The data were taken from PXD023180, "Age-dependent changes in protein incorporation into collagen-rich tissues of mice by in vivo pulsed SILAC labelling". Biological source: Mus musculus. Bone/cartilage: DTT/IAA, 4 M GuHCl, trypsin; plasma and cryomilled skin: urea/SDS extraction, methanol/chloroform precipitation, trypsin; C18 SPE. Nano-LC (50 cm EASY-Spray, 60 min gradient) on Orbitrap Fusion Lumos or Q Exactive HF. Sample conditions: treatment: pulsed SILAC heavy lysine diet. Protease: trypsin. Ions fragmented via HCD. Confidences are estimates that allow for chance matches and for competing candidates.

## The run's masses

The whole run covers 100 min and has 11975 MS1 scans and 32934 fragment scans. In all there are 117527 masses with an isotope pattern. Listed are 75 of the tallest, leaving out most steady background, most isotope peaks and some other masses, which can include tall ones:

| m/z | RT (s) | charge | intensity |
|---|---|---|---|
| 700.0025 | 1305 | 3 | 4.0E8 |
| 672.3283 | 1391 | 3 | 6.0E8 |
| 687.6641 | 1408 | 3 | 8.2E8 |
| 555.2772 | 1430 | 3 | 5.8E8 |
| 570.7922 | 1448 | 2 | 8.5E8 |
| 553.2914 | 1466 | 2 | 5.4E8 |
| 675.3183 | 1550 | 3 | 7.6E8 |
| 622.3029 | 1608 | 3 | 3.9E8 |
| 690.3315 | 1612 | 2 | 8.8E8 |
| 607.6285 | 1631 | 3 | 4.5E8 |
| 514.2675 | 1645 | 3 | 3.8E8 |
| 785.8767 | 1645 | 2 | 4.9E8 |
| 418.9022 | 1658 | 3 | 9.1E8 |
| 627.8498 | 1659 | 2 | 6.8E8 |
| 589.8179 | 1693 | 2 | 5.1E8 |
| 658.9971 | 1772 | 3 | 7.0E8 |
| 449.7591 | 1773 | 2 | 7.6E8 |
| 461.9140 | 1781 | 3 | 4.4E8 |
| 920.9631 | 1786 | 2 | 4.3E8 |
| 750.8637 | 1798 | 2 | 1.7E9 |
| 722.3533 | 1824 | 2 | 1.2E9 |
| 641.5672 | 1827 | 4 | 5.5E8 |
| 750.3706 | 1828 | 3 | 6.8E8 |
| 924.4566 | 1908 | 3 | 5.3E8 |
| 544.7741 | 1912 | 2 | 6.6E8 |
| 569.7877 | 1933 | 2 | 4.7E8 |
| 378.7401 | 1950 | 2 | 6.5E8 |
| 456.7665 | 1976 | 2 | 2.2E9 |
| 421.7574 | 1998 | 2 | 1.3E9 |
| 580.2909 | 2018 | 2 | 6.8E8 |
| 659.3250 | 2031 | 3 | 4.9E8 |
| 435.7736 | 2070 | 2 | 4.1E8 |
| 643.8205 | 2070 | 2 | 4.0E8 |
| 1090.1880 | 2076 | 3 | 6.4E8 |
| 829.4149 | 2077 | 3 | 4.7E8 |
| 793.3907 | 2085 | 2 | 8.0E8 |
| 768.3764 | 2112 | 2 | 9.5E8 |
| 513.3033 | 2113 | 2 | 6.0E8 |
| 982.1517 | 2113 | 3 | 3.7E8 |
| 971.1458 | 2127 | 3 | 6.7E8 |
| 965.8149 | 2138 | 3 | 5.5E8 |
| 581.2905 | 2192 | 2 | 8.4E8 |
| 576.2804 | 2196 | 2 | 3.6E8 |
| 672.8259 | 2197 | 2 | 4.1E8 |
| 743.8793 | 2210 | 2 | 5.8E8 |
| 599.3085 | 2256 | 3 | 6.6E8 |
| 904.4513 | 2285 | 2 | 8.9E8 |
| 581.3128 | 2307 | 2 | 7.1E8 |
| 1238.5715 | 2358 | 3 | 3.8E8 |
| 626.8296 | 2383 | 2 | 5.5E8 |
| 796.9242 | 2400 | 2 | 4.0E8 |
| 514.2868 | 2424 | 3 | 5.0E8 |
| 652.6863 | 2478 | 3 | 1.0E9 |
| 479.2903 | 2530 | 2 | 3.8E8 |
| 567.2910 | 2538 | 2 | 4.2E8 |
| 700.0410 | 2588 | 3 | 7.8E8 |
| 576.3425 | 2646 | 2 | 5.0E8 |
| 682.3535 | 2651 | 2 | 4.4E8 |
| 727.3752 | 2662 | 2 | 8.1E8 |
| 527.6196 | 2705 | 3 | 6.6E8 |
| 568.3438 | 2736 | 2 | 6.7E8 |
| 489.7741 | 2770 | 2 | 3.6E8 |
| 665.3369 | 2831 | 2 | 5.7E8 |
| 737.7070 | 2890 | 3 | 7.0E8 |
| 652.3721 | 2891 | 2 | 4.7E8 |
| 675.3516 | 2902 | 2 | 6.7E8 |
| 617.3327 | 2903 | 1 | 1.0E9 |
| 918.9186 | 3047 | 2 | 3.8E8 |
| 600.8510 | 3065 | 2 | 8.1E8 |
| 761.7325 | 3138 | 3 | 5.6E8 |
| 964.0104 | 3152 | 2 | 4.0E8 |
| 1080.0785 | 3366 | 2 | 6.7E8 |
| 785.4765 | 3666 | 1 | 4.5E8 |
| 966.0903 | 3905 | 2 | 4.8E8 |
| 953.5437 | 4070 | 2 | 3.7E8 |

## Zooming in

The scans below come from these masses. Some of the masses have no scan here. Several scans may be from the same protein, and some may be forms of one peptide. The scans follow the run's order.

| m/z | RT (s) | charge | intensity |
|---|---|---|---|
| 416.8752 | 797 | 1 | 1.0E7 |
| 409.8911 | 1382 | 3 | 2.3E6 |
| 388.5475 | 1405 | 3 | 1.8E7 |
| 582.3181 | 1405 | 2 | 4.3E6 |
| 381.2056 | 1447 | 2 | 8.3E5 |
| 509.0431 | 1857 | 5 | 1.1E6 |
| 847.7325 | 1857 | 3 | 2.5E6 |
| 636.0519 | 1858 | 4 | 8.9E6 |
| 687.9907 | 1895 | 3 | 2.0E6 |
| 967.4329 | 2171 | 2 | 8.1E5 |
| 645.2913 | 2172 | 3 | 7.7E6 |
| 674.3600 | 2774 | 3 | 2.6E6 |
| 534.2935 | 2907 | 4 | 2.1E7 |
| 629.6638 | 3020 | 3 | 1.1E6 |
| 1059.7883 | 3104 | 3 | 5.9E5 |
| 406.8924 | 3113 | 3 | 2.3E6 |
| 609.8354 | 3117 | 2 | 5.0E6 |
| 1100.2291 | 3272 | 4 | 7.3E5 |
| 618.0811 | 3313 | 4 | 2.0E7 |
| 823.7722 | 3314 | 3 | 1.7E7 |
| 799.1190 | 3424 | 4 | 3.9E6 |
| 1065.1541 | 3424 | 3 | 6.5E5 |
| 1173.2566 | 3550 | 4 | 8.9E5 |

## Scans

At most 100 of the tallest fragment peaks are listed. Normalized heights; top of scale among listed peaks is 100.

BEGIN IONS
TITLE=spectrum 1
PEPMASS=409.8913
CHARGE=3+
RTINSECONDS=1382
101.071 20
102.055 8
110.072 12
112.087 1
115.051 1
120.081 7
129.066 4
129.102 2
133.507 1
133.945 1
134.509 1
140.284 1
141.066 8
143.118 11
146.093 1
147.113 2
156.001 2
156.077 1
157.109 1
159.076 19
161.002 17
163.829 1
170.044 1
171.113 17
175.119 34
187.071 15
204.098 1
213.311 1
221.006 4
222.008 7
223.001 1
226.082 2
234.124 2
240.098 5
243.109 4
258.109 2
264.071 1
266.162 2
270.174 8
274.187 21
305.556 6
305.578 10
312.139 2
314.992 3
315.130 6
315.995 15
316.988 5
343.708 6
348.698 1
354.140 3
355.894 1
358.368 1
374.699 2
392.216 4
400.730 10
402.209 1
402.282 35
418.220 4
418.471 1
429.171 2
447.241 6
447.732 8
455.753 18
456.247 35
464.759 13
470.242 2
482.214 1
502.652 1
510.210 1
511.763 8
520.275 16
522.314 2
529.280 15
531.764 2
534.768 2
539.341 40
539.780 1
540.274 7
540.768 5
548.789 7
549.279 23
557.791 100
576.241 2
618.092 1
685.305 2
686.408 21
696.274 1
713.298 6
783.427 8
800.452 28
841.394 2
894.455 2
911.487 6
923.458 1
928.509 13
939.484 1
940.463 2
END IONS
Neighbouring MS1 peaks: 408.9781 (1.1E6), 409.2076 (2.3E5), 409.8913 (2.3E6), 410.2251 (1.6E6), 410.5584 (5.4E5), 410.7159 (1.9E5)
Fragment annotation:
mz,ion
175.12,y1
274.19,y2
402.28,y3
539.34,y4
270.17,y4^2+
686.41,y5
343.71,y5^2+
800.45,y6
400.73,y6^2+
928.51,y7
464.76,y7^2+
529.28,y8^2+
557.79,y9^2+
171.11,b2
157.11,y1-H2O
522.31,y4-NH3
783.43,y6-NH3
392.22,y6-NH3^2+
911.49,y7-NH3
456.25,y7-NH3^2+
520.28,y8-H2O^2+
548.79,y9-H2O^2+
549.28,y9-NH3^2+
143.12,a2
159.08,internal GE-CO
187.07,internal GE
240.10,internal EQ-H2O
243.11,internal QN
258.11,internal EQ
266.16,internal HK
315.13,internal GEQ
429.17,internal GEQN
101.07,imm Q
102.06,imm E
110.07,imm H
112.09,imm R-NH3
120.08,imm F
Candidate sequences:
- LGEQNFHKVR: 0.99

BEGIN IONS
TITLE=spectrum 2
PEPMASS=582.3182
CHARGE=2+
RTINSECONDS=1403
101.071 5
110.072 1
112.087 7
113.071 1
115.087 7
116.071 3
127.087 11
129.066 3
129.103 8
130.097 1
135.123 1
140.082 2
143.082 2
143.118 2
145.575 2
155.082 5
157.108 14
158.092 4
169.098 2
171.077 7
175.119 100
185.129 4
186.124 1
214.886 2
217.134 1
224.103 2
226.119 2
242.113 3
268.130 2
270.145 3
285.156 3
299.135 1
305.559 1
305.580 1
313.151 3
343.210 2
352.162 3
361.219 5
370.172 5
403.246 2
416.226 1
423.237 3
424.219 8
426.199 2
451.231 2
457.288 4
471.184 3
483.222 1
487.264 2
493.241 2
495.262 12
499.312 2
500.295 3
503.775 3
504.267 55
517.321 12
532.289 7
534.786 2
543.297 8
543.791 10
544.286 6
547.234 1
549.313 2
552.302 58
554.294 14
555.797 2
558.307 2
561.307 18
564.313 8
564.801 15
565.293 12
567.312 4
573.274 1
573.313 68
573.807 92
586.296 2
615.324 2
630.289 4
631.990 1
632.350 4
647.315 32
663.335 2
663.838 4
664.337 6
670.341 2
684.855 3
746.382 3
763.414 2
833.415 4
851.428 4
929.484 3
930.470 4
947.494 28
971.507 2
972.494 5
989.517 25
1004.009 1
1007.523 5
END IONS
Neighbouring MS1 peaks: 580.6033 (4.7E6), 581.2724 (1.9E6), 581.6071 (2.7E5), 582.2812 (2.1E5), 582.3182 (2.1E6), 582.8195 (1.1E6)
Fragment annotation:
mz,ion
175.12,y1
517.32,y4
632.35,y5
1007.52,y8
504.27,y8^2+
403.25,b3
532.29,b4
647.32,b5
746.38,b6
833.42,b7
989.52,b8
495.26,b8^2+
157.11,y1-H2O
158.09,y1-NH3
499.31,y4-H2O
500.30,y4-NH3
615.32,y5-NH3
630.29,b5-NH3
971.51,b8-H2O
972.49,b8-NH3
573.31,precursor-H2O^2+
573.81,precursor-NH3^2+
343.21,internal VSR
112.09,imm R-NH3
Candidate sequences:
- RFVEDVSRR: 0.99

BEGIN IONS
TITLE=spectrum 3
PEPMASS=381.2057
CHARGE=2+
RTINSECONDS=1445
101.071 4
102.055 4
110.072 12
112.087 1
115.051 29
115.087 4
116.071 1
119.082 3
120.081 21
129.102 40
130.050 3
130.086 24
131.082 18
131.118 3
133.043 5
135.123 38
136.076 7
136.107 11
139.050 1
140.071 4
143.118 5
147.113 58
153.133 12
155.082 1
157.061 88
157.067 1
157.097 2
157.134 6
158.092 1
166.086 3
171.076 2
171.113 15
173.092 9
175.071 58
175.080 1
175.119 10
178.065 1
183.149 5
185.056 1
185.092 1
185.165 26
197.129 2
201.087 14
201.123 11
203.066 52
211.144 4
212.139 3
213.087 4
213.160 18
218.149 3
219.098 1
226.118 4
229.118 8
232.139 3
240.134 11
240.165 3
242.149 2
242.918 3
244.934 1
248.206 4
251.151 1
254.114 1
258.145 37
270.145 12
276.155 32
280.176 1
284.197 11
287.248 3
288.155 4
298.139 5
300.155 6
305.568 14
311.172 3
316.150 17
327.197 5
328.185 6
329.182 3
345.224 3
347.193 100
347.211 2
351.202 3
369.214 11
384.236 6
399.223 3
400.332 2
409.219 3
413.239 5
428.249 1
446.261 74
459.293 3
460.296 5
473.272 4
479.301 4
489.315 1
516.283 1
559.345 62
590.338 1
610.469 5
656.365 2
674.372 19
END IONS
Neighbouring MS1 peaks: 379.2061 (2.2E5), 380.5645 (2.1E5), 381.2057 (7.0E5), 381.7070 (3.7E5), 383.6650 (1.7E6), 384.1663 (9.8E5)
Fragment annotation:
mz,ion
147.11,y1
276.16,y2
347.19,y3
446.26,y4
559.35,y5
280.18,y5^2+
674.37,y6
203.07,b2
316.15,b3
129.10,y1-H2O
130.09,y1-NH3
258.15,y2-H2O
329.18,y3-H2O
428.25,y4-H2O
656.37,y6-H2O
185.06,b2-H2O
298.14,b3-H2O
175.07,a2
288.16,a3
143.12,internal VA-CO
171.11,internal VA
173.09,internal AE-CO
185.17,internal LV-CO
201.09,internal AE
201.12,internal DL-CO
213.16,internal LV
229.12,internal DL
284.20,internal LVA
300.16,internal VAE
328.19,internal DLV
399.22,internal DLVA
413.24,internal LVAE
102.06,imm E
Candidate sequences:
- SDLVAEK: 0.99

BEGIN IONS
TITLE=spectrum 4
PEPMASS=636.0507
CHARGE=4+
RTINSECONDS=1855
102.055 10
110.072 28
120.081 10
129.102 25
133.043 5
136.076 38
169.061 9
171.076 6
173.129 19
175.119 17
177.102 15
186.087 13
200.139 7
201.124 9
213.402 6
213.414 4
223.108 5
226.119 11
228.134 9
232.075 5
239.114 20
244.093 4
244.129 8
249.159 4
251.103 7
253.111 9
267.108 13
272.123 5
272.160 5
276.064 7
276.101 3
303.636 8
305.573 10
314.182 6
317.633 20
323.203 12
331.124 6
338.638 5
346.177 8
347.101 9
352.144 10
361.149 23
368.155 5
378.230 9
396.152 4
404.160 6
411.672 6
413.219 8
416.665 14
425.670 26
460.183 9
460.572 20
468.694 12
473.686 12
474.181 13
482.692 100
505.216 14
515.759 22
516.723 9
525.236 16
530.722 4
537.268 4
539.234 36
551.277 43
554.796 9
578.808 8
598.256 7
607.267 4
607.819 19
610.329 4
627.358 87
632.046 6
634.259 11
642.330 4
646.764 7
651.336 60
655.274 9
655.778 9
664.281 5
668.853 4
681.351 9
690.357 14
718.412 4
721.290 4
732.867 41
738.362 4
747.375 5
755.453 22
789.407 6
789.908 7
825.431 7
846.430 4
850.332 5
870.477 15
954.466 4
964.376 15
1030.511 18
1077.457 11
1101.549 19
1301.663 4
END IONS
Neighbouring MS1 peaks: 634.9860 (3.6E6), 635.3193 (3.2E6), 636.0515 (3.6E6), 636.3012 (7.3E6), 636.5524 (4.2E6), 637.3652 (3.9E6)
Fragment annotation:
mz,ion
175.12,y1
627.36,y5
314.18,y5^2+
755.45,y6
378.23,y6^2+
870.48,y7
1030.51,y8
515.76,y8^2+
1101.55,y9
551.28,y9^2+
607.82,y10^2+
1301.66,y11
651.34,y11^2+
732.87,y12^2+
789.41,y13^2+
846.43,y14^2+
954.47,y16^2+
267.11,b2
368.16,b3
505.22,b4
253.11,b4^2+
634.26,b5
317.63,b5^2+
721.29,b6
361.15,b6^2+
850.33,b7
425.67,b7^2+
964.38,b8
482.69,b8^2+
1077.46,b9
539.23,b9^2+
664.28,b11^2+
610.33,y5-NH3
642.33,y11-H2O^2+
352.14,b6-H2O^2+
416.67,b7-H2O^2+
473.69,b8-H2O^2+
474.18,b8-NH3^2+
530.72,b9-NH3^2+
655.27,b11-H2O^2+
239.11,a2
173.13,internal SI-CO
200.14,internal NL-CO
201.12,internal SI
223.11,internal YS-CO
226.12,internal PQ
228.13,internal NL
232.08,internal AC[Carbamidomethyl]
244.09,internal EN
244.13,internal DK
251.10,internal YS
272.16,internal SIA
276.06,internal C[Carbamidomethyl]D
331.12,internal SEN
347.10,internal AC[Carbamidomethyl]D
404.16,internal C[Carbamidomethyl]DK
460.18,internal IAC[Carbamidomethyl]D
102.06,imm E
110.07,imm H
133.04,imm C(cam)
136.08,imm Y
655.78,b11-H2O^2+ iso1
789.91,y13^2+ iso1
Candidate sequences:
- HETHESENLYSIAC[Carbamidomethyl]DKPQQVR: 0.99

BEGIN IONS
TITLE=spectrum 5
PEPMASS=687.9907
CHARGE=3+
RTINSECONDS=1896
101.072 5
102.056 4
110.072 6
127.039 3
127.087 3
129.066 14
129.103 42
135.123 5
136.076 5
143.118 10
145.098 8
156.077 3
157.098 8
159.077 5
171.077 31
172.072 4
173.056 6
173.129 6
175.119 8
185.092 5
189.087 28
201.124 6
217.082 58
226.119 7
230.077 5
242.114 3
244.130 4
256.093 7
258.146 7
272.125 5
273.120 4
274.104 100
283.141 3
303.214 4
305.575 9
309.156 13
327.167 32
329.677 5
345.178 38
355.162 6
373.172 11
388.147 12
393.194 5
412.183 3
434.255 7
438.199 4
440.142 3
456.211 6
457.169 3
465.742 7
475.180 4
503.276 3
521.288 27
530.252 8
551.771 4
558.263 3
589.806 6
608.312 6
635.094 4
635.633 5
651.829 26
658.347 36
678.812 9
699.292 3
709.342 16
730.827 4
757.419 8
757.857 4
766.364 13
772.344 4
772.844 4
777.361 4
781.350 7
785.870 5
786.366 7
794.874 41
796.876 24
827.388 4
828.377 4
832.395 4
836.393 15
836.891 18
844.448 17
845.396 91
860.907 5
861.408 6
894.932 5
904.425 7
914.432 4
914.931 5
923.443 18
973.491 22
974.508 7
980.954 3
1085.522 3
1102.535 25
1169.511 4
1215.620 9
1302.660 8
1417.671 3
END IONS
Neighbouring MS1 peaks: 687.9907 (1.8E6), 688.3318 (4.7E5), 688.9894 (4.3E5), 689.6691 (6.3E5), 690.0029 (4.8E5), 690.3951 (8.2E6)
Fragment annotation:
mz,ion
303.21,y2
434.26,y3
521.29,y4
658.35,y5
329.68,y5^2+
757.42,y6
844.45,y7
973.49,y8
1102.54,y9
551.77,y9^2+
1215.62,y10
608.31,y10^2+
1302.66,y11
651.83,y11^2+
1417.67,y12
709.34,y12^2+
766.36,y13^2+
794.87,y14^2+
845.40,y15^2+
894.93,y16^2+
923.44,y17^2+
980.95,y18^2+
217.08,b2
274.10,b3
373.17,b4
129.10,y1-H2O
503.28,y4-H2O
757.86,y13-NH3^2+
785.87,y14-H2O^2+
786.37,y14-NH3^2+
836.39,y15-H2O^2+
836.89,y15-NH3^2+
914.43,y17-H2O^2+
914.93,y17-NH3^2+
256.09,b3-H2O
355.16,b4-H2O
456.21,b5-H2O
189.09,a2
345.18,a4
157.10,internal GV
159.08,internal TG
172.07,internal GN
173.06,internal DG
173.13,internal VT-CO
201.12,internal VT
230.08,internal ND
258.15,internal GVT
272.13,internal DGV
273.12,internal TGN
388.15,internal TGND
102.06,imm E
110.07,imm H
Candidate sequences:
- TDGVTGNDSLEESVHSMRK: 0.99

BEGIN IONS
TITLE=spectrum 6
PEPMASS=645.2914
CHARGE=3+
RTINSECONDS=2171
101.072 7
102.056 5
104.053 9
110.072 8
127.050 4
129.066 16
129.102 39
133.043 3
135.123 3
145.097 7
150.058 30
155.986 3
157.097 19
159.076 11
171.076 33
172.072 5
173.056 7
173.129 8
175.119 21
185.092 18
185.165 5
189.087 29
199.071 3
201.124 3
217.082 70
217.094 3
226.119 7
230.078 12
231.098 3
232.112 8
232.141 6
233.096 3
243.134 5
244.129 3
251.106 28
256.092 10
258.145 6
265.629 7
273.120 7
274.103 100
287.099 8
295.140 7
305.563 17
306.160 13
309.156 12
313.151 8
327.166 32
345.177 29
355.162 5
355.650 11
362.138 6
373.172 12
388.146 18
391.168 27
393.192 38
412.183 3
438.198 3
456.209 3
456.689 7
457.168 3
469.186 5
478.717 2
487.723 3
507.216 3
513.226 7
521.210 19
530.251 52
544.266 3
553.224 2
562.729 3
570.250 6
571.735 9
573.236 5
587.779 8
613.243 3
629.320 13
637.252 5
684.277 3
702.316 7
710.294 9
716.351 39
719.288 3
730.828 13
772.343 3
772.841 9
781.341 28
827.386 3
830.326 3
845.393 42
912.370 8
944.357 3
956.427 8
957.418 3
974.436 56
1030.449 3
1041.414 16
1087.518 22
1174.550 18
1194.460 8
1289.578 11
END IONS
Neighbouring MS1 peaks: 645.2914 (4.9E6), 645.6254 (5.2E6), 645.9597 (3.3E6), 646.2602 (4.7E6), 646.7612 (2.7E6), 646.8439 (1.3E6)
Relative to scan 5, the neutral mass is about 128.10 Da lighter. Shared peaks include that scan's b2, b3 and b4. Shifted by that mass, divided by the ion's charge: scan 5's y2 to 175.12 (y1 here), y3 to 306.16 (y2 here), y4 to 393.19 (y3 here), y5 to 530.25 (y4 here), y5^2+ to 265.63 (y4^2+ here).
Fragment annotation:
mz,ion
175.12,y1
306.16,y2
393.19,y3
530.25,y4
265.63,y4^2+
629.32,y5
716.35,y6
845.39,y7
974.44,y8
487.72,y8^2+
1087.52,y9
544.27,y9^2+
1174.55,y10
587.78,y10^2+
1289.58,y11
702.32,y12^2+
730.83,y13^2+
217.08,b2
274.10,b3
373.17,b4
827.39,y7-H2O
956.43,y8-H2O
957.42,y8-NH3
478.72,y8-H2O^2+
772.34,y14-H2O^2+
772.84,y14-NH3^2+
199.07,b2-H2O
256.09,b3-H2O
355.16,b4-H2O
456.21,b5-H2O
513.23,b6-H2O
189.09,a2
345.18,a4
129.10,internal GV-CO
157.10,internal GV
159.08,internal TG
172.07,internal GN
173.06,internal DG
173.13,internal VT-CO
201.12,internal VT
230.08,internal ND
243.13,internal LE
258.15,internal GVT
273.12,internal TGN
287.10,internal GND
388.15,internal TGND
102.06,imm E
104.05,imm M
110.07,imm H
Candidate sequences:
- TDGVTGNDSLEESVHSMR: 0.99

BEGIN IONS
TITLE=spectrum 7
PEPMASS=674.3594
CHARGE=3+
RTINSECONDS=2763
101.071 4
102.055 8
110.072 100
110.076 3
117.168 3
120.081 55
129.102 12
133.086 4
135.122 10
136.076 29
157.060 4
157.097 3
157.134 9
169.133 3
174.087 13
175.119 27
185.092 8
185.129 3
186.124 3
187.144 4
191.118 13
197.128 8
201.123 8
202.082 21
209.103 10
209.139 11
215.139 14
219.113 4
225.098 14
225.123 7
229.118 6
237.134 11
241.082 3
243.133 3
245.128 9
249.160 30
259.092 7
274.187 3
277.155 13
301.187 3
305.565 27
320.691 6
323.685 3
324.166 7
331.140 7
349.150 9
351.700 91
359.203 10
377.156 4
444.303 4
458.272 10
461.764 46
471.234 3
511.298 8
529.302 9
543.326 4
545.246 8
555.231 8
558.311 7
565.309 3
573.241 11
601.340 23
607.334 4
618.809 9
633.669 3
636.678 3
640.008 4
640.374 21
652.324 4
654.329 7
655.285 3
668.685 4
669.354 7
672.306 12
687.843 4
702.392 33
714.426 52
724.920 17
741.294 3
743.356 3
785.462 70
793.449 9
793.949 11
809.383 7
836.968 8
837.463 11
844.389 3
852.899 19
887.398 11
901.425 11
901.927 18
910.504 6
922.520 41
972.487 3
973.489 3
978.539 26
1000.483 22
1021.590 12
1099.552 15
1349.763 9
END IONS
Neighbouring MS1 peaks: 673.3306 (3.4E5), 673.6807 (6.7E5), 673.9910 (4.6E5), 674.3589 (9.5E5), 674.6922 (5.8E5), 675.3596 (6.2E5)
Fragment annotation:
mz,ion
175.12,y1
274.19,y2
601.34,y5
714.43,y6
785.46,y7
922.52,y8
461.76,y8^2+
1021.59,y9
511.30,y9^2+
1349.76,y13
724.92,y14^2+
793.45,y15^2+
836.97,y16^2+
558.31,y16^3+
910.50,y17^2+
607.33,y17^3+
202.08,b2
349.15,b3
573.24,b5
672.31,b6
887.40,b9
1000.48,b10
1099.55,b11
618.81,b12^2+
654.33,b13^2+
331.14,b3-H2O
555.23,b5-H2O
655.29,b6-NH3
174.09,a2
545.25,a5
972.49,a10
668.69,precursor-NH3^3+
129.10,internal VG-CO
157.10,internal VG
157.13,internal AI-CO
185.13,internal AI
209.10,internal HA
209.14,internal HV-CO
225.10,internal SH
237.13,internal HV
324.17,internal SHV
471.23,internal FSHV
110.07,imm H
120.08,imm F
793.95,y15^2+ iso1
837.46,y16^2+ iso1
973.49,a10 iso1
Candidate sequences:
- NSFSHVGTGIVHAINNVVR: 0.99

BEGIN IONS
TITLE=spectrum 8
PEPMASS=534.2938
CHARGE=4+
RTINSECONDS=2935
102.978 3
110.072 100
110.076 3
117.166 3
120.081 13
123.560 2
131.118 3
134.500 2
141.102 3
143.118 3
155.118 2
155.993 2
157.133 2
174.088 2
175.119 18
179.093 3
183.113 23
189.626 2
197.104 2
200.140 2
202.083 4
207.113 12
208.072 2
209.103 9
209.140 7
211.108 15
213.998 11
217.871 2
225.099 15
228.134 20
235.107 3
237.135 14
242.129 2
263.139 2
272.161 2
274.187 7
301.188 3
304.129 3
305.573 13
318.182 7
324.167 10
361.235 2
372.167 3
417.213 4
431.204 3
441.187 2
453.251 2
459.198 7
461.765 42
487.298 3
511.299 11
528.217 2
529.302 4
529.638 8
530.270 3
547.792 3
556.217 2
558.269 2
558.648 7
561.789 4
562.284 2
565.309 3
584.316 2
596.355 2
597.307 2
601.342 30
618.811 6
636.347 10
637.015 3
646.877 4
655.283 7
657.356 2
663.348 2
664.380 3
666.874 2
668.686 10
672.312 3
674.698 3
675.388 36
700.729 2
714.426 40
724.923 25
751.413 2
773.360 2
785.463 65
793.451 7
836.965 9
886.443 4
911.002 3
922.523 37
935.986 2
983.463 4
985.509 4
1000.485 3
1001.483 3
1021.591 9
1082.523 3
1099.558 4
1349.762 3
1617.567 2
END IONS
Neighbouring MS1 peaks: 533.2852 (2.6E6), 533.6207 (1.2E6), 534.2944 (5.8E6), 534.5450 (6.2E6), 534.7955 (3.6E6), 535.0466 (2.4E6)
Compared with scan 7, the neutral mass is about 113.09 Da heavier. Shared peaks include that scan's y8, y8^2+, y9, y9^2+, y13, y14^2+, y15^2+ and y16^2+. Moved by the same mass: that scan's b9 to 1000.49 (b10 here).
Fragment annotation:
mz,ion
175.12,y1
274.19,y2
487.30,y4
601.34,y5
714.43,y6
785.46,y7
922.52,y8
461.77,y8^2+
1021.59,y9
511.30,y9^2+
596.36,y11^2+
646.88,y12^2+
1349.76,y13
675.39,y13^2+
724.92,y14^2+
793.45,y15^2+
529.30,y15^3+
836.97,y16^2+
636.35,y18^3+
228.13,b2
1000.49,b10
584.32,y5-NH3
453.25,y8-NH3^2+
666.87,y13-NH3^2+
211.11,b2-NH3
983.46,b10-NH3
200.14,a2
174.09,internal NS-CO
197.10,internal SH-CO
202.08,internal NS
207.11,internal SF-CO
209.10,internal HA
209.14,internal HV-CO
225.10,internal SH
235.11,internal SF
237.14,internal HV
272.16,internal TGI
324.17,internal SHV
372.17,internal FSH
459.20,internal SFSH
110.07,imm H
120.08,imm F
1001.48,b10 iso1
Candidate sequences:
- LNSFSHVGTGIVHAINNVVR: 0.99

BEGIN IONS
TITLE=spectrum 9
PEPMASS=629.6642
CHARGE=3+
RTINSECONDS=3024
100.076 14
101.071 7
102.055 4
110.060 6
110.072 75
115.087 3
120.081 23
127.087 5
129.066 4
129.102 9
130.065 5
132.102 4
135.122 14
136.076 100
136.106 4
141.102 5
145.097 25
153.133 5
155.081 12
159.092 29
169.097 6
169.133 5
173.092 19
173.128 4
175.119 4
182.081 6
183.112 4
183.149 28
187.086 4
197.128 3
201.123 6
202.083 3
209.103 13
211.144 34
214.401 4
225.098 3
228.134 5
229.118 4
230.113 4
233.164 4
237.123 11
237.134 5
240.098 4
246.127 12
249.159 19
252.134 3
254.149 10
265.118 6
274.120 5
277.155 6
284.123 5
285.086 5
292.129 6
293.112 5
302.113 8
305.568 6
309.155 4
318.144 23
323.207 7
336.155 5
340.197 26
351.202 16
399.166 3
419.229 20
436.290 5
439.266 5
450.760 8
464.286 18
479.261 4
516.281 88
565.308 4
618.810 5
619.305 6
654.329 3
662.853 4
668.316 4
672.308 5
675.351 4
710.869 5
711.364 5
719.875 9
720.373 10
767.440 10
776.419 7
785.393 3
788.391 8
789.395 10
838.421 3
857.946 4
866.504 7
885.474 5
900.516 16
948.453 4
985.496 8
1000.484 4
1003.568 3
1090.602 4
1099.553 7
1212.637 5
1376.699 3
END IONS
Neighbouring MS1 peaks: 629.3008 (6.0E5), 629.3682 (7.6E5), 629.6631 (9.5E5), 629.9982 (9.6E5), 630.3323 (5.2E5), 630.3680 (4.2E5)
Fragment annotation:
mz,ion
132.10,y1
340.20,y3
439.27,y4
767.44,y8
866.50,y9
1003.57,y10
1090.60,y11
662.85,y13^2+
719.88,y14^2+
776.42,y15^2+
857.95,y16^2+
173.09,b2
336.16,b3
668.32,b13^2+
710.87,y14-H2O^2+
711.36,y14-NH3^2+
155.08,b2-H2O
318.14,b3-H2O
145.10,a2
110.07,imm H
120.08,imm F
136.08,imm Y
720.37,y14^2+ iso1
Candidate sequences:
- ATYLNSFSHVGTGIVHAI: 0.99

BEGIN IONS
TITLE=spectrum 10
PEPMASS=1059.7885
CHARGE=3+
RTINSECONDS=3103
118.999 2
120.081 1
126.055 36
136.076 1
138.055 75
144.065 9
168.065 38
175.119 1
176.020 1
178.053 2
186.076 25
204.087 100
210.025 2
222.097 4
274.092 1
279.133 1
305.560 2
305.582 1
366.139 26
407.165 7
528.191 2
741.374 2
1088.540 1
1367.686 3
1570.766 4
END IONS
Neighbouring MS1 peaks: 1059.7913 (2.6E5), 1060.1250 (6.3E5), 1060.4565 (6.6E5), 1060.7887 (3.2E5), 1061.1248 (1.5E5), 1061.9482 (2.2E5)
Fragment annotation: -
Candidate sequences: no peptide assigned

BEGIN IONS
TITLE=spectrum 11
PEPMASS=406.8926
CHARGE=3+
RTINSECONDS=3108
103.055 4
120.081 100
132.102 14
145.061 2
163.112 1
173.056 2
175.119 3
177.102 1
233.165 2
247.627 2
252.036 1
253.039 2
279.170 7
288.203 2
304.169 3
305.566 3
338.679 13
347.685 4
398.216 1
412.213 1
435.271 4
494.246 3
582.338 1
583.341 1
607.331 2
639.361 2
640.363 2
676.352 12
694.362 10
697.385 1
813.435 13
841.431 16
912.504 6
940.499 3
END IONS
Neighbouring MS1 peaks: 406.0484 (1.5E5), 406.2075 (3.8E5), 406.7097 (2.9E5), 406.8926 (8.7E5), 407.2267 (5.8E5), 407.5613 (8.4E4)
Fragment annotation:
mz,ion
132.10,y1
279.17,y2
494.25,b4
247.63,b4^2+
607.33,b5
304.17,b5^2+
694.36,b6
347.69,b6^2+
841.43,b7
940.50,b8
676.35,b6-H2O
338.68,b6-H2O^2+
412.21,b7-H2O^2+
813.44,a7
912.50,a8
120.08,imm F
Candidate sequences:
- RHAELSFVFL: 0.99

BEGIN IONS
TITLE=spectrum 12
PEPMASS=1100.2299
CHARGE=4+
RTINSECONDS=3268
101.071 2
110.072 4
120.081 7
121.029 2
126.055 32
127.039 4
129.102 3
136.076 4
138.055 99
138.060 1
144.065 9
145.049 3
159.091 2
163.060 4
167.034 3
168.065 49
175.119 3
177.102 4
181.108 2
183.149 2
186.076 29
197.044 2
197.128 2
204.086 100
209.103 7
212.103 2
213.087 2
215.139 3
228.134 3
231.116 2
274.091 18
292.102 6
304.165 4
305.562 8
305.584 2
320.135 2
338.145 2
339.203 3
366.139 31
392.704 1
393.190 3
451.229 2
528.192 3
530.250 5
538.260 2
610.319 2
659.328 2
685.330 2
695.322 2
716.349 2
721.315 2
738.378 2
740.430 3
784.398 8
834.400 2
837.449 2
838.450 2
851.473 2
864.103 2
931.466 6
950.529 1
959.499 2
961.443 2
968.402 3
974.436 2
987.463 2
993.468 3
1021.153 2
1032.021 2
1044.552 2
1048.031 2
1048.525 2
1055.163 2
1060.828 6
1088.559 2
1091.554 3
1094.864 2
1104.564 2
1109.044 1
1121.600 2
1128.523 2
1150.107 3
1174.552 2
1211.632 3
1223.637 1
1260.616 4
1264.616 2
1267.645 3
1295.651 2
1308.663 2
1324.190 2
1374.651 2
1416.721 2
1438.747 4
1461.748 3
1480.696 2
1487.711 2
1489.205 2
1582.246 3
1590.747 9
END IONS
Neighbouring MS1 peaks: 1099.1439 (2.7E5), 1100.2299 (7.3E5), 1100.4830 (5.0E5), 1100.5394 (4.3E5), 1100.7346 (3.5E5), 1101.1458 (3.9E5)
Fragment annotation:
mz,ion
175.12,y1
393.19,y3
530.25,y4
716.35,y6
974.44,y8
1174.55,y10
209.10,b2
338.15,b3
451.23,b4
538.26,b5
685.33,b6
784.40,b7
392.70,b7^2+
931.47,b8
1044.55,b9
1260.62,b11
659.33,b12^2+
1416.72,b13
320.14,b3-H2O
181.11,a2
138.06,oxonium HexNAc fragment
144.07,oxonium HexNAc fragment
168.07,oxonium HexNAc-2H2O
186.08,oxonium HexNAc-H2O
204.09,oxonium HexNAc
366.14,oxonium HexHexNAc
528.19,oxonium Hex2HexNAc
1060.83,Y1^3+
1128.52,Y2^3+
1489.21,Y0^2+
1590.75,Y1^2+
197.13,internal LT-H2O
215.14,internal LT
110.07,imm H
120.08,imm F
Candidate sequences:
- HAELSFVFLTDGVTGNDSLEESVHSMR with an N-glycan of about 1419 Da, composition not settled, taking the precursor as the M+1 isotope peak: 0.90

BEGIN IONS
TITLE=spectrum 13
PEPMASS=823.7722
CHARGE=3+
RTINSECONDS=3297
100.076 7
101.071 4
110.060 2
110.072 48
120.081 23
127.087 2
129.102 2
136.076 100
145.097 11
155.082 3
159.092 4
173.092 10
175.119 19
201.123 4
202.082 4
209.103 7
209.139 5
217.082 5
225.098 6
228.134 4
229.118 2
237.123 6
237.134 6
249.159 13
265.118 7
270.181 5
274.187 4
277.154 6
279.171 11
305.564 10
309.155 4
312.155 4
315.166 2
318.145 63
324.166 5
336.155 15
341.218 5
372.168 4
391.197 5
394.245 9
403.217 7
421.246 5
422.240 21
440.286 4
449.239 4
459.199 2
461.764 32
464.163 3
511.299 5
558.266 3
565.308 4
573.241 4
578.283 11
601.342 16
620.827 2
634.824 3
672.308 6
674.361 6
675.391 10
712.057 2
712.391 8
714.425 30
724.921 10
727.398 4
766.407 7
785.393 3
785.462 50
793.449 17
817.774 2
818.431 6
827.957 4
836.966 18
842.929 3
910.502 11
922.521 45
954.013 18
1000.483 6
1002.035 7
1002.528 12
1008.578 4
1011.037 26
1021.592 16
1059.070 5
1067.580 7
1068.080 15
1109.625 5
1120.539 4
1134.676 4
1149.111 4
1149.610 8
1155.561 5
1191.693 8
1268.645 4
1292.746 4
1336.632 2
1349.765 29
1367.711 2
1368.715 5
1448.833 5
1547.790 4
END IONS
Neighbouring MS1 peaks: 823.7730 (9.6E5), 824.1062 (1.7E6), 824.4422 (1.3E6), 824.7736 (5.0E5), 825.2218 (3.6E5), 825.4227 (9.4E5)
Relative to scan 8, the neutral mass is about 335.15 Da heavier. Shared peaks include scan 8's y8^2+, y9, y9^2+, y13, y13^2+, y14^2+, y15^2+ and y16^2+.
Fragment annotation:
mz,ion
175.12,y1
274.19,y2
601.34,y5
714.43,y6
785.46,y7
922.52,y8
461.76,y8^2+
1021.59,y9
511.30,y9^2+
1134.68,y10
1191.69,y11
1292.75,y12
1349.77,y13
675.39,y13^2+
1448.83,y14
724.92,y14^2+
793.45,y15^2+
836.97,y16^2+
910.50,y17^2+
954.01,y18^2+
1011.04,y19^2+
1067.58,y20^2+
712.06,y20^3+
1149.11,y21^2+
766.41,y21^3+
173.09,b2
336.16,b3
449.24,b4
1120.54,b10
1547.79,b15
842.93,b16^2+
827.96,y16-H2O^2+
1002.04,y19-H2O^2+
1002.53,y19-NH3^2+
1059.07,y20-NH3^2+
155.08,b2-H2O
318.15,b3-H2O
145.10,a2
421.25,a4
817.77,precursor-H2O^3+
202.08,internal NS
209.10,internal HA
209.14,internal HV-CO
225.10,internal SH
228.13,internal LN
237.12,internal TY-CO
237.13,internal HV
249.16,internal YL-CO
265.12,internal TY
270.18,internal GIV
277.15,internal YL
315.17,internal LNS
324.17,internal SHV
372.17,internal FSH
391.20,internal YLN
459.20,internal SFSH
110.07,imm H
120.08,imm F
136.08,imm Y
1068.08,y20^2+ iso1
1149.61,y21^2+ iso1
Candidate sequences:
- ATYLNSFSHVGTGIVHAINNVVR: 0.99

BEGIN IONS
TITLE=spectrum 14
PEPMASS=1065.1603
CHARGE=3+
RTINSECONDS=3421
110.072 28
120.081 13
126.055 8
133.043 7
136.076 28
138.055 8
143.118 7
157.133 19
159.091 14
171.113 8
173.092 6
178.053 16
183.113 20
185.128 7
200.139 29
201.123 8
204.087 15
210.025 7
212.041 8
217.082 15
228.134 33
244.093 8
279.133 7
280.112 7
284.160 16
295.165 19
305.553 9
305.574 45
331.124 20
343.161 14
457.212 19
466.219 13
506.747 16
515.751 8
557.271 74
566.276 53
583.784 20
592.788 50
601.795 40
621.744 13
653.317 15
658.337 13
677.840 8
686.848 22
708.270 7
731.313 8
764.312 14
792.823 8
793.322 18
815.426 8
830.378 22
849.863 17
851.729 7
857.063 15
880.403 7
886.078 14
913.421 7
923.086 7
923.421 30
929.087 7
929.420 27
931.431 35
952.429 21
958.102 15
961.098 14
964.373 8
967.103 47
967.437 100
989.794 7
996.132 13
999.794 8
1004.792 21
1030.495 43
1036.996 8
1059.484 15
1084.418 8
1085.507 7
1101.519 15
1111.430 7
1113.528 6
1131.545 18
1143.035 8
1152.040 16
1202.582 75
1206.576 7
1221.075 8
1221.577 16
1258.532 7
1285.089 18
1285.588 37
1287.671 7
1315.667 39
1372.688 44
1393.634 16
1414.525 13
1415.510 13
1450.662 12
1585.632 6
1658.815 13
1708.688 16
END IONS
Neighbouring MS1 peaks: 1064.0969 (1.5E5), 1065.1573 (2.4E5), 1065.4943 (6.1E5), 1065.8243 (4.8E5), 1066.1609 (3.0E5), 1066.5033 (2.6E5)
Fragment annotation:
mz,ion
295.17,y2
1258.53,y10
1708.69,y14
185.13,b2
731.31,b6
830.38,b7
931.43,b8
466.22,b8^2+
1030.50,b9
515.75,b9^2+
1131.55,b10
566.28,b10^2+
1202.58,b11
601.80,b11^2+
1315.67,b12
658.34,b12^2+
1372.69,b13
686.85,b13^2+
1037.00,b19^2+
1101.52,b20^2+
1152.04,b21^2+
1285.09,b23^2+
913.42,b8-H2O
457.21,b8-H2O^2+
506.75,b9-H2O^2+
1113.53,b10-H2O
557.27,b10-H2O^2+
592.79,b11-H2O^2+
677.84,b13-H2O^2+
1143.04,b21-H2O^2+
157.13,a2
1287.67,a12
1059.48,precursor-NH3^3+
143.12,internal IG-CO
171.11,internal IG
173.09,internal TA
183.11,internal VT-H2O
200.14,internal NL-CO
201.12,internal VT
217.08,internal ES
228.13,internal NL
244.09,internal EN
331.12,internal SEN
343.16,internal GIGD
110.07,imm H
120.08,imm F
133.04,imm C(cam)
136.08,imm Y
1285.59,b23^2+ iso1
Candidate sequences:
- ALC[Carbamidomethyl]DRDVTVTAIGIGDMFHETHESENLY: 0.99

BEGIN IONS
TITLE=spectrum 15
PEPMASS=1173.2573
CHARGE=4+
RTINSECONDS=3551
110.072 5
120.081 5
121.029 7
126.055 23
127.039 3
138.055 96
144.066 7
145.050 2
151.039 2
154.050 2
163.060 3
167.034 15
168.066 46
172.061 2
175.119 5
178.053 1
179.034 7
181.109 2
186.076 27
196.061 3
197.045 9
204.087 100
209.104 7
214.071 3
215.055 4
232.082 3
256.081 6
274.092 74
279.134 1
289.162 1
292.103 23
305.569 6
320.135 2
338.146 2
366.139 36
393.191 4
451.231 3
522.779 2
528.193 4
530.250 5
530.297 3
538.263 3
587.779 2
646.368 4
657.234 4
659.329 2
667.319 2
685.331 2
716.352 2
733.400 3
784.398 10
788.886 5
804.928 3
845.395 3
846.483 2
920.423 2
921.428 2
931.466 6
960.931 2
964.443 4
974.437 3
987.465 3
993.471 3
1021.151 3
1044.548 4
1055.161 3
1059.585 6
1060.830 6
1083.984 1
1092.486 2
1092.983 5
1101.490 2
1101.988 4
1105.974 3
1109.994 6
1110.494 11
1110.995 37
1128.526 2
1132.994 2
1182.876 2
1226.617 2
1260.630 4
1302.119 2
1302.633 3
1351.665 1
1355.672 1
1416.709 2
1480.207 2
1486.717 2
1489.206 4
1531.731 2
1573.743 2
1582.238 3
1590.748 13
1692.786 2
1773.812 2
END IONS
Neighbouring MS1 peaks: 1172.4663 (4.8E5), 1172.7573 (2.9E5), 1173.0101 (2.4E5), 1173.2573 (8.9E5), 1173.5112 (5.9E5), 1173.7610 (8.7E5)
Fragment annotation:
mz,ion
175.12,y1
393.19,y3
530.25,y4
716.35,y6
845.40,y7
974.44,y8
587.78,y10^2+
209.10,b2
338.15,b3
451.23,b4
538.26,b5
685.33,b6
784.40,b7
931.47,b8
1044.55,b9
522.78,b9^2+
1260.63,b11
659.33,b12^2+
1416.71,b13
320.14,b3-H2O
667.32,b6-H2O
181.11,a2
138.06,oxonium HexNAc fragment
144.07,oxonium HexNAc fragment
168.07,oxonium HexNAc-2H2O
186.08,oxonium HexNAc-H2O
204.09,oxonium HexNAc
274.09,oxonium NeuAc-H2O
292.10,oxonium NeuAc
366.14,oxonium HexHexNAc
528.19,oxonium Hex2HexNAc
657.23,oxonium HexHexNAcNeuAc
1060.83,Y1^3+
1128.53,Y2^3+
1489.21,Y0^2+
1590.75,Y1^2+
110.07,imm H
120.08,imm F
Candidate sequences:
- HAELSFVFLTDGVTGN[Glycan:HexNAc3Hex5NeuAc1]DSLEESVHSMR at M+2: 0.90

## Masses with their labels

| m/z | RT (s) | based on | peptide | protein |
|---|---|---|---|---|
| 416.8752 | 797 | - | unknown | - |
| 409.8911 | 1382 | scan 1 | LGEQNFHKVR | Col6a2 |
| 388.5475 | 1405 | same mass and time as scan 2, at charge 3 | RFVEDVSRR | Col6a2 |
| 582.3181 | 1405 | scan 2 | RFVEDVSRR | Col6a2 |
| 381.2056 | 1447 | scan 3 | SDLVAEK | Col6a2 |
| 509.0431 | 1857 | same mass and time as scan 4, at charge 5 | HETHESENLYSIAC[Carbamidomethyl]DKPQQVR | Col6a2 |
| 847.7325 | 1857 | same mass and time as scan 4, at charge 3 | HETHESENLYSIAC[Carbamidomethyl]DKPQQVR | Col6a2 |
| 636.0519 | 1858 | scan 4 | HETHESENLYSIAC[Carbamidomethyl]DKPQQVR | Col6a2 |
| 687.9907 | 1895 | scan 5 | TDGVTGNDSLEESVHSMRK | Col6a2 |
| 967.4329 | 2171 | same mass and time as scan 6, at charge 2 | TDGVTGNDSLEESVHSMR | Col6a2 |
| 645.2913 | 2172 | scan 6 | TDGVTGNDSLEESVHSMR | Col6a2 |
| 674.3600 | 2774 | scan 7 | NSFSHVGTGIVHAINNVVR | Col6a2 |
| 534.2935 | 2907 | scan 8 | LNSFSHVGTGIVHAINNVVR | Col6a2 |
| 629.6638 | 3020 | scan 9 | ATYLNSFSHVGTGIVHAI | Col6a2 |
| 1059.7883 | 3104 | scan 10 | unknown | - |
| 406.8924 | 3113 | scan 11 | RHAELSFVFL | Col6a2 |
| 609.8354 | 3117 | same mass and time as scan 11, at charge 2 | RHAELSFVFL | Col6a2 |
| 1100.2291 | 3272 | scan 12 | HAELSFVFLTDGVTGNDSLEESVHSMR plus an N-glycan near 1419 Da; its composition is open, taking the precursor as the M+1 isotope peak | Col6a2 |
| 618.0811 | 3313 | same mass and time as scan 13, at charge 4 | ATYLNSFSHVGTGIVHAINNVVR | Col6a2 |
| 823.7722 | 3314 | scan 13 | ATYLNSFSHVGTGIVHAINNVVR | Col6a2 |
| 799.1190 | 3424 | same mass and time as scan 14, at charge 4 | ALC[Carbamidomethyl]DRDVTVTAIGIGDMFHETHESENLY | Col6a2 |
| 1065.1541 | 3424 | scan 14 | ALC[Carbamidomethyl]DRDVTVTAIGIGDMFHETHESENLY | Col6a2 |
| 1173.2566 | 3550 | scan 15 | HAELSFVFLTDGVTGN[Glycan:HexNAc3Hex5NeuAc1]DSLEESVHSMR at M+2 | Col6a2 |

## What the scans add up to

- Scans 1, 2, 3, 4, 5, 6, 7, 8, 9, 11, 12, 13, 14 and 15: 13 peptides of Collagen alpha-2(VI) chain (Col6a2, Q02788). These scans cover residues 761-799, 805-811, 859-877, 923-945 and 953-981 of its 1034 residues.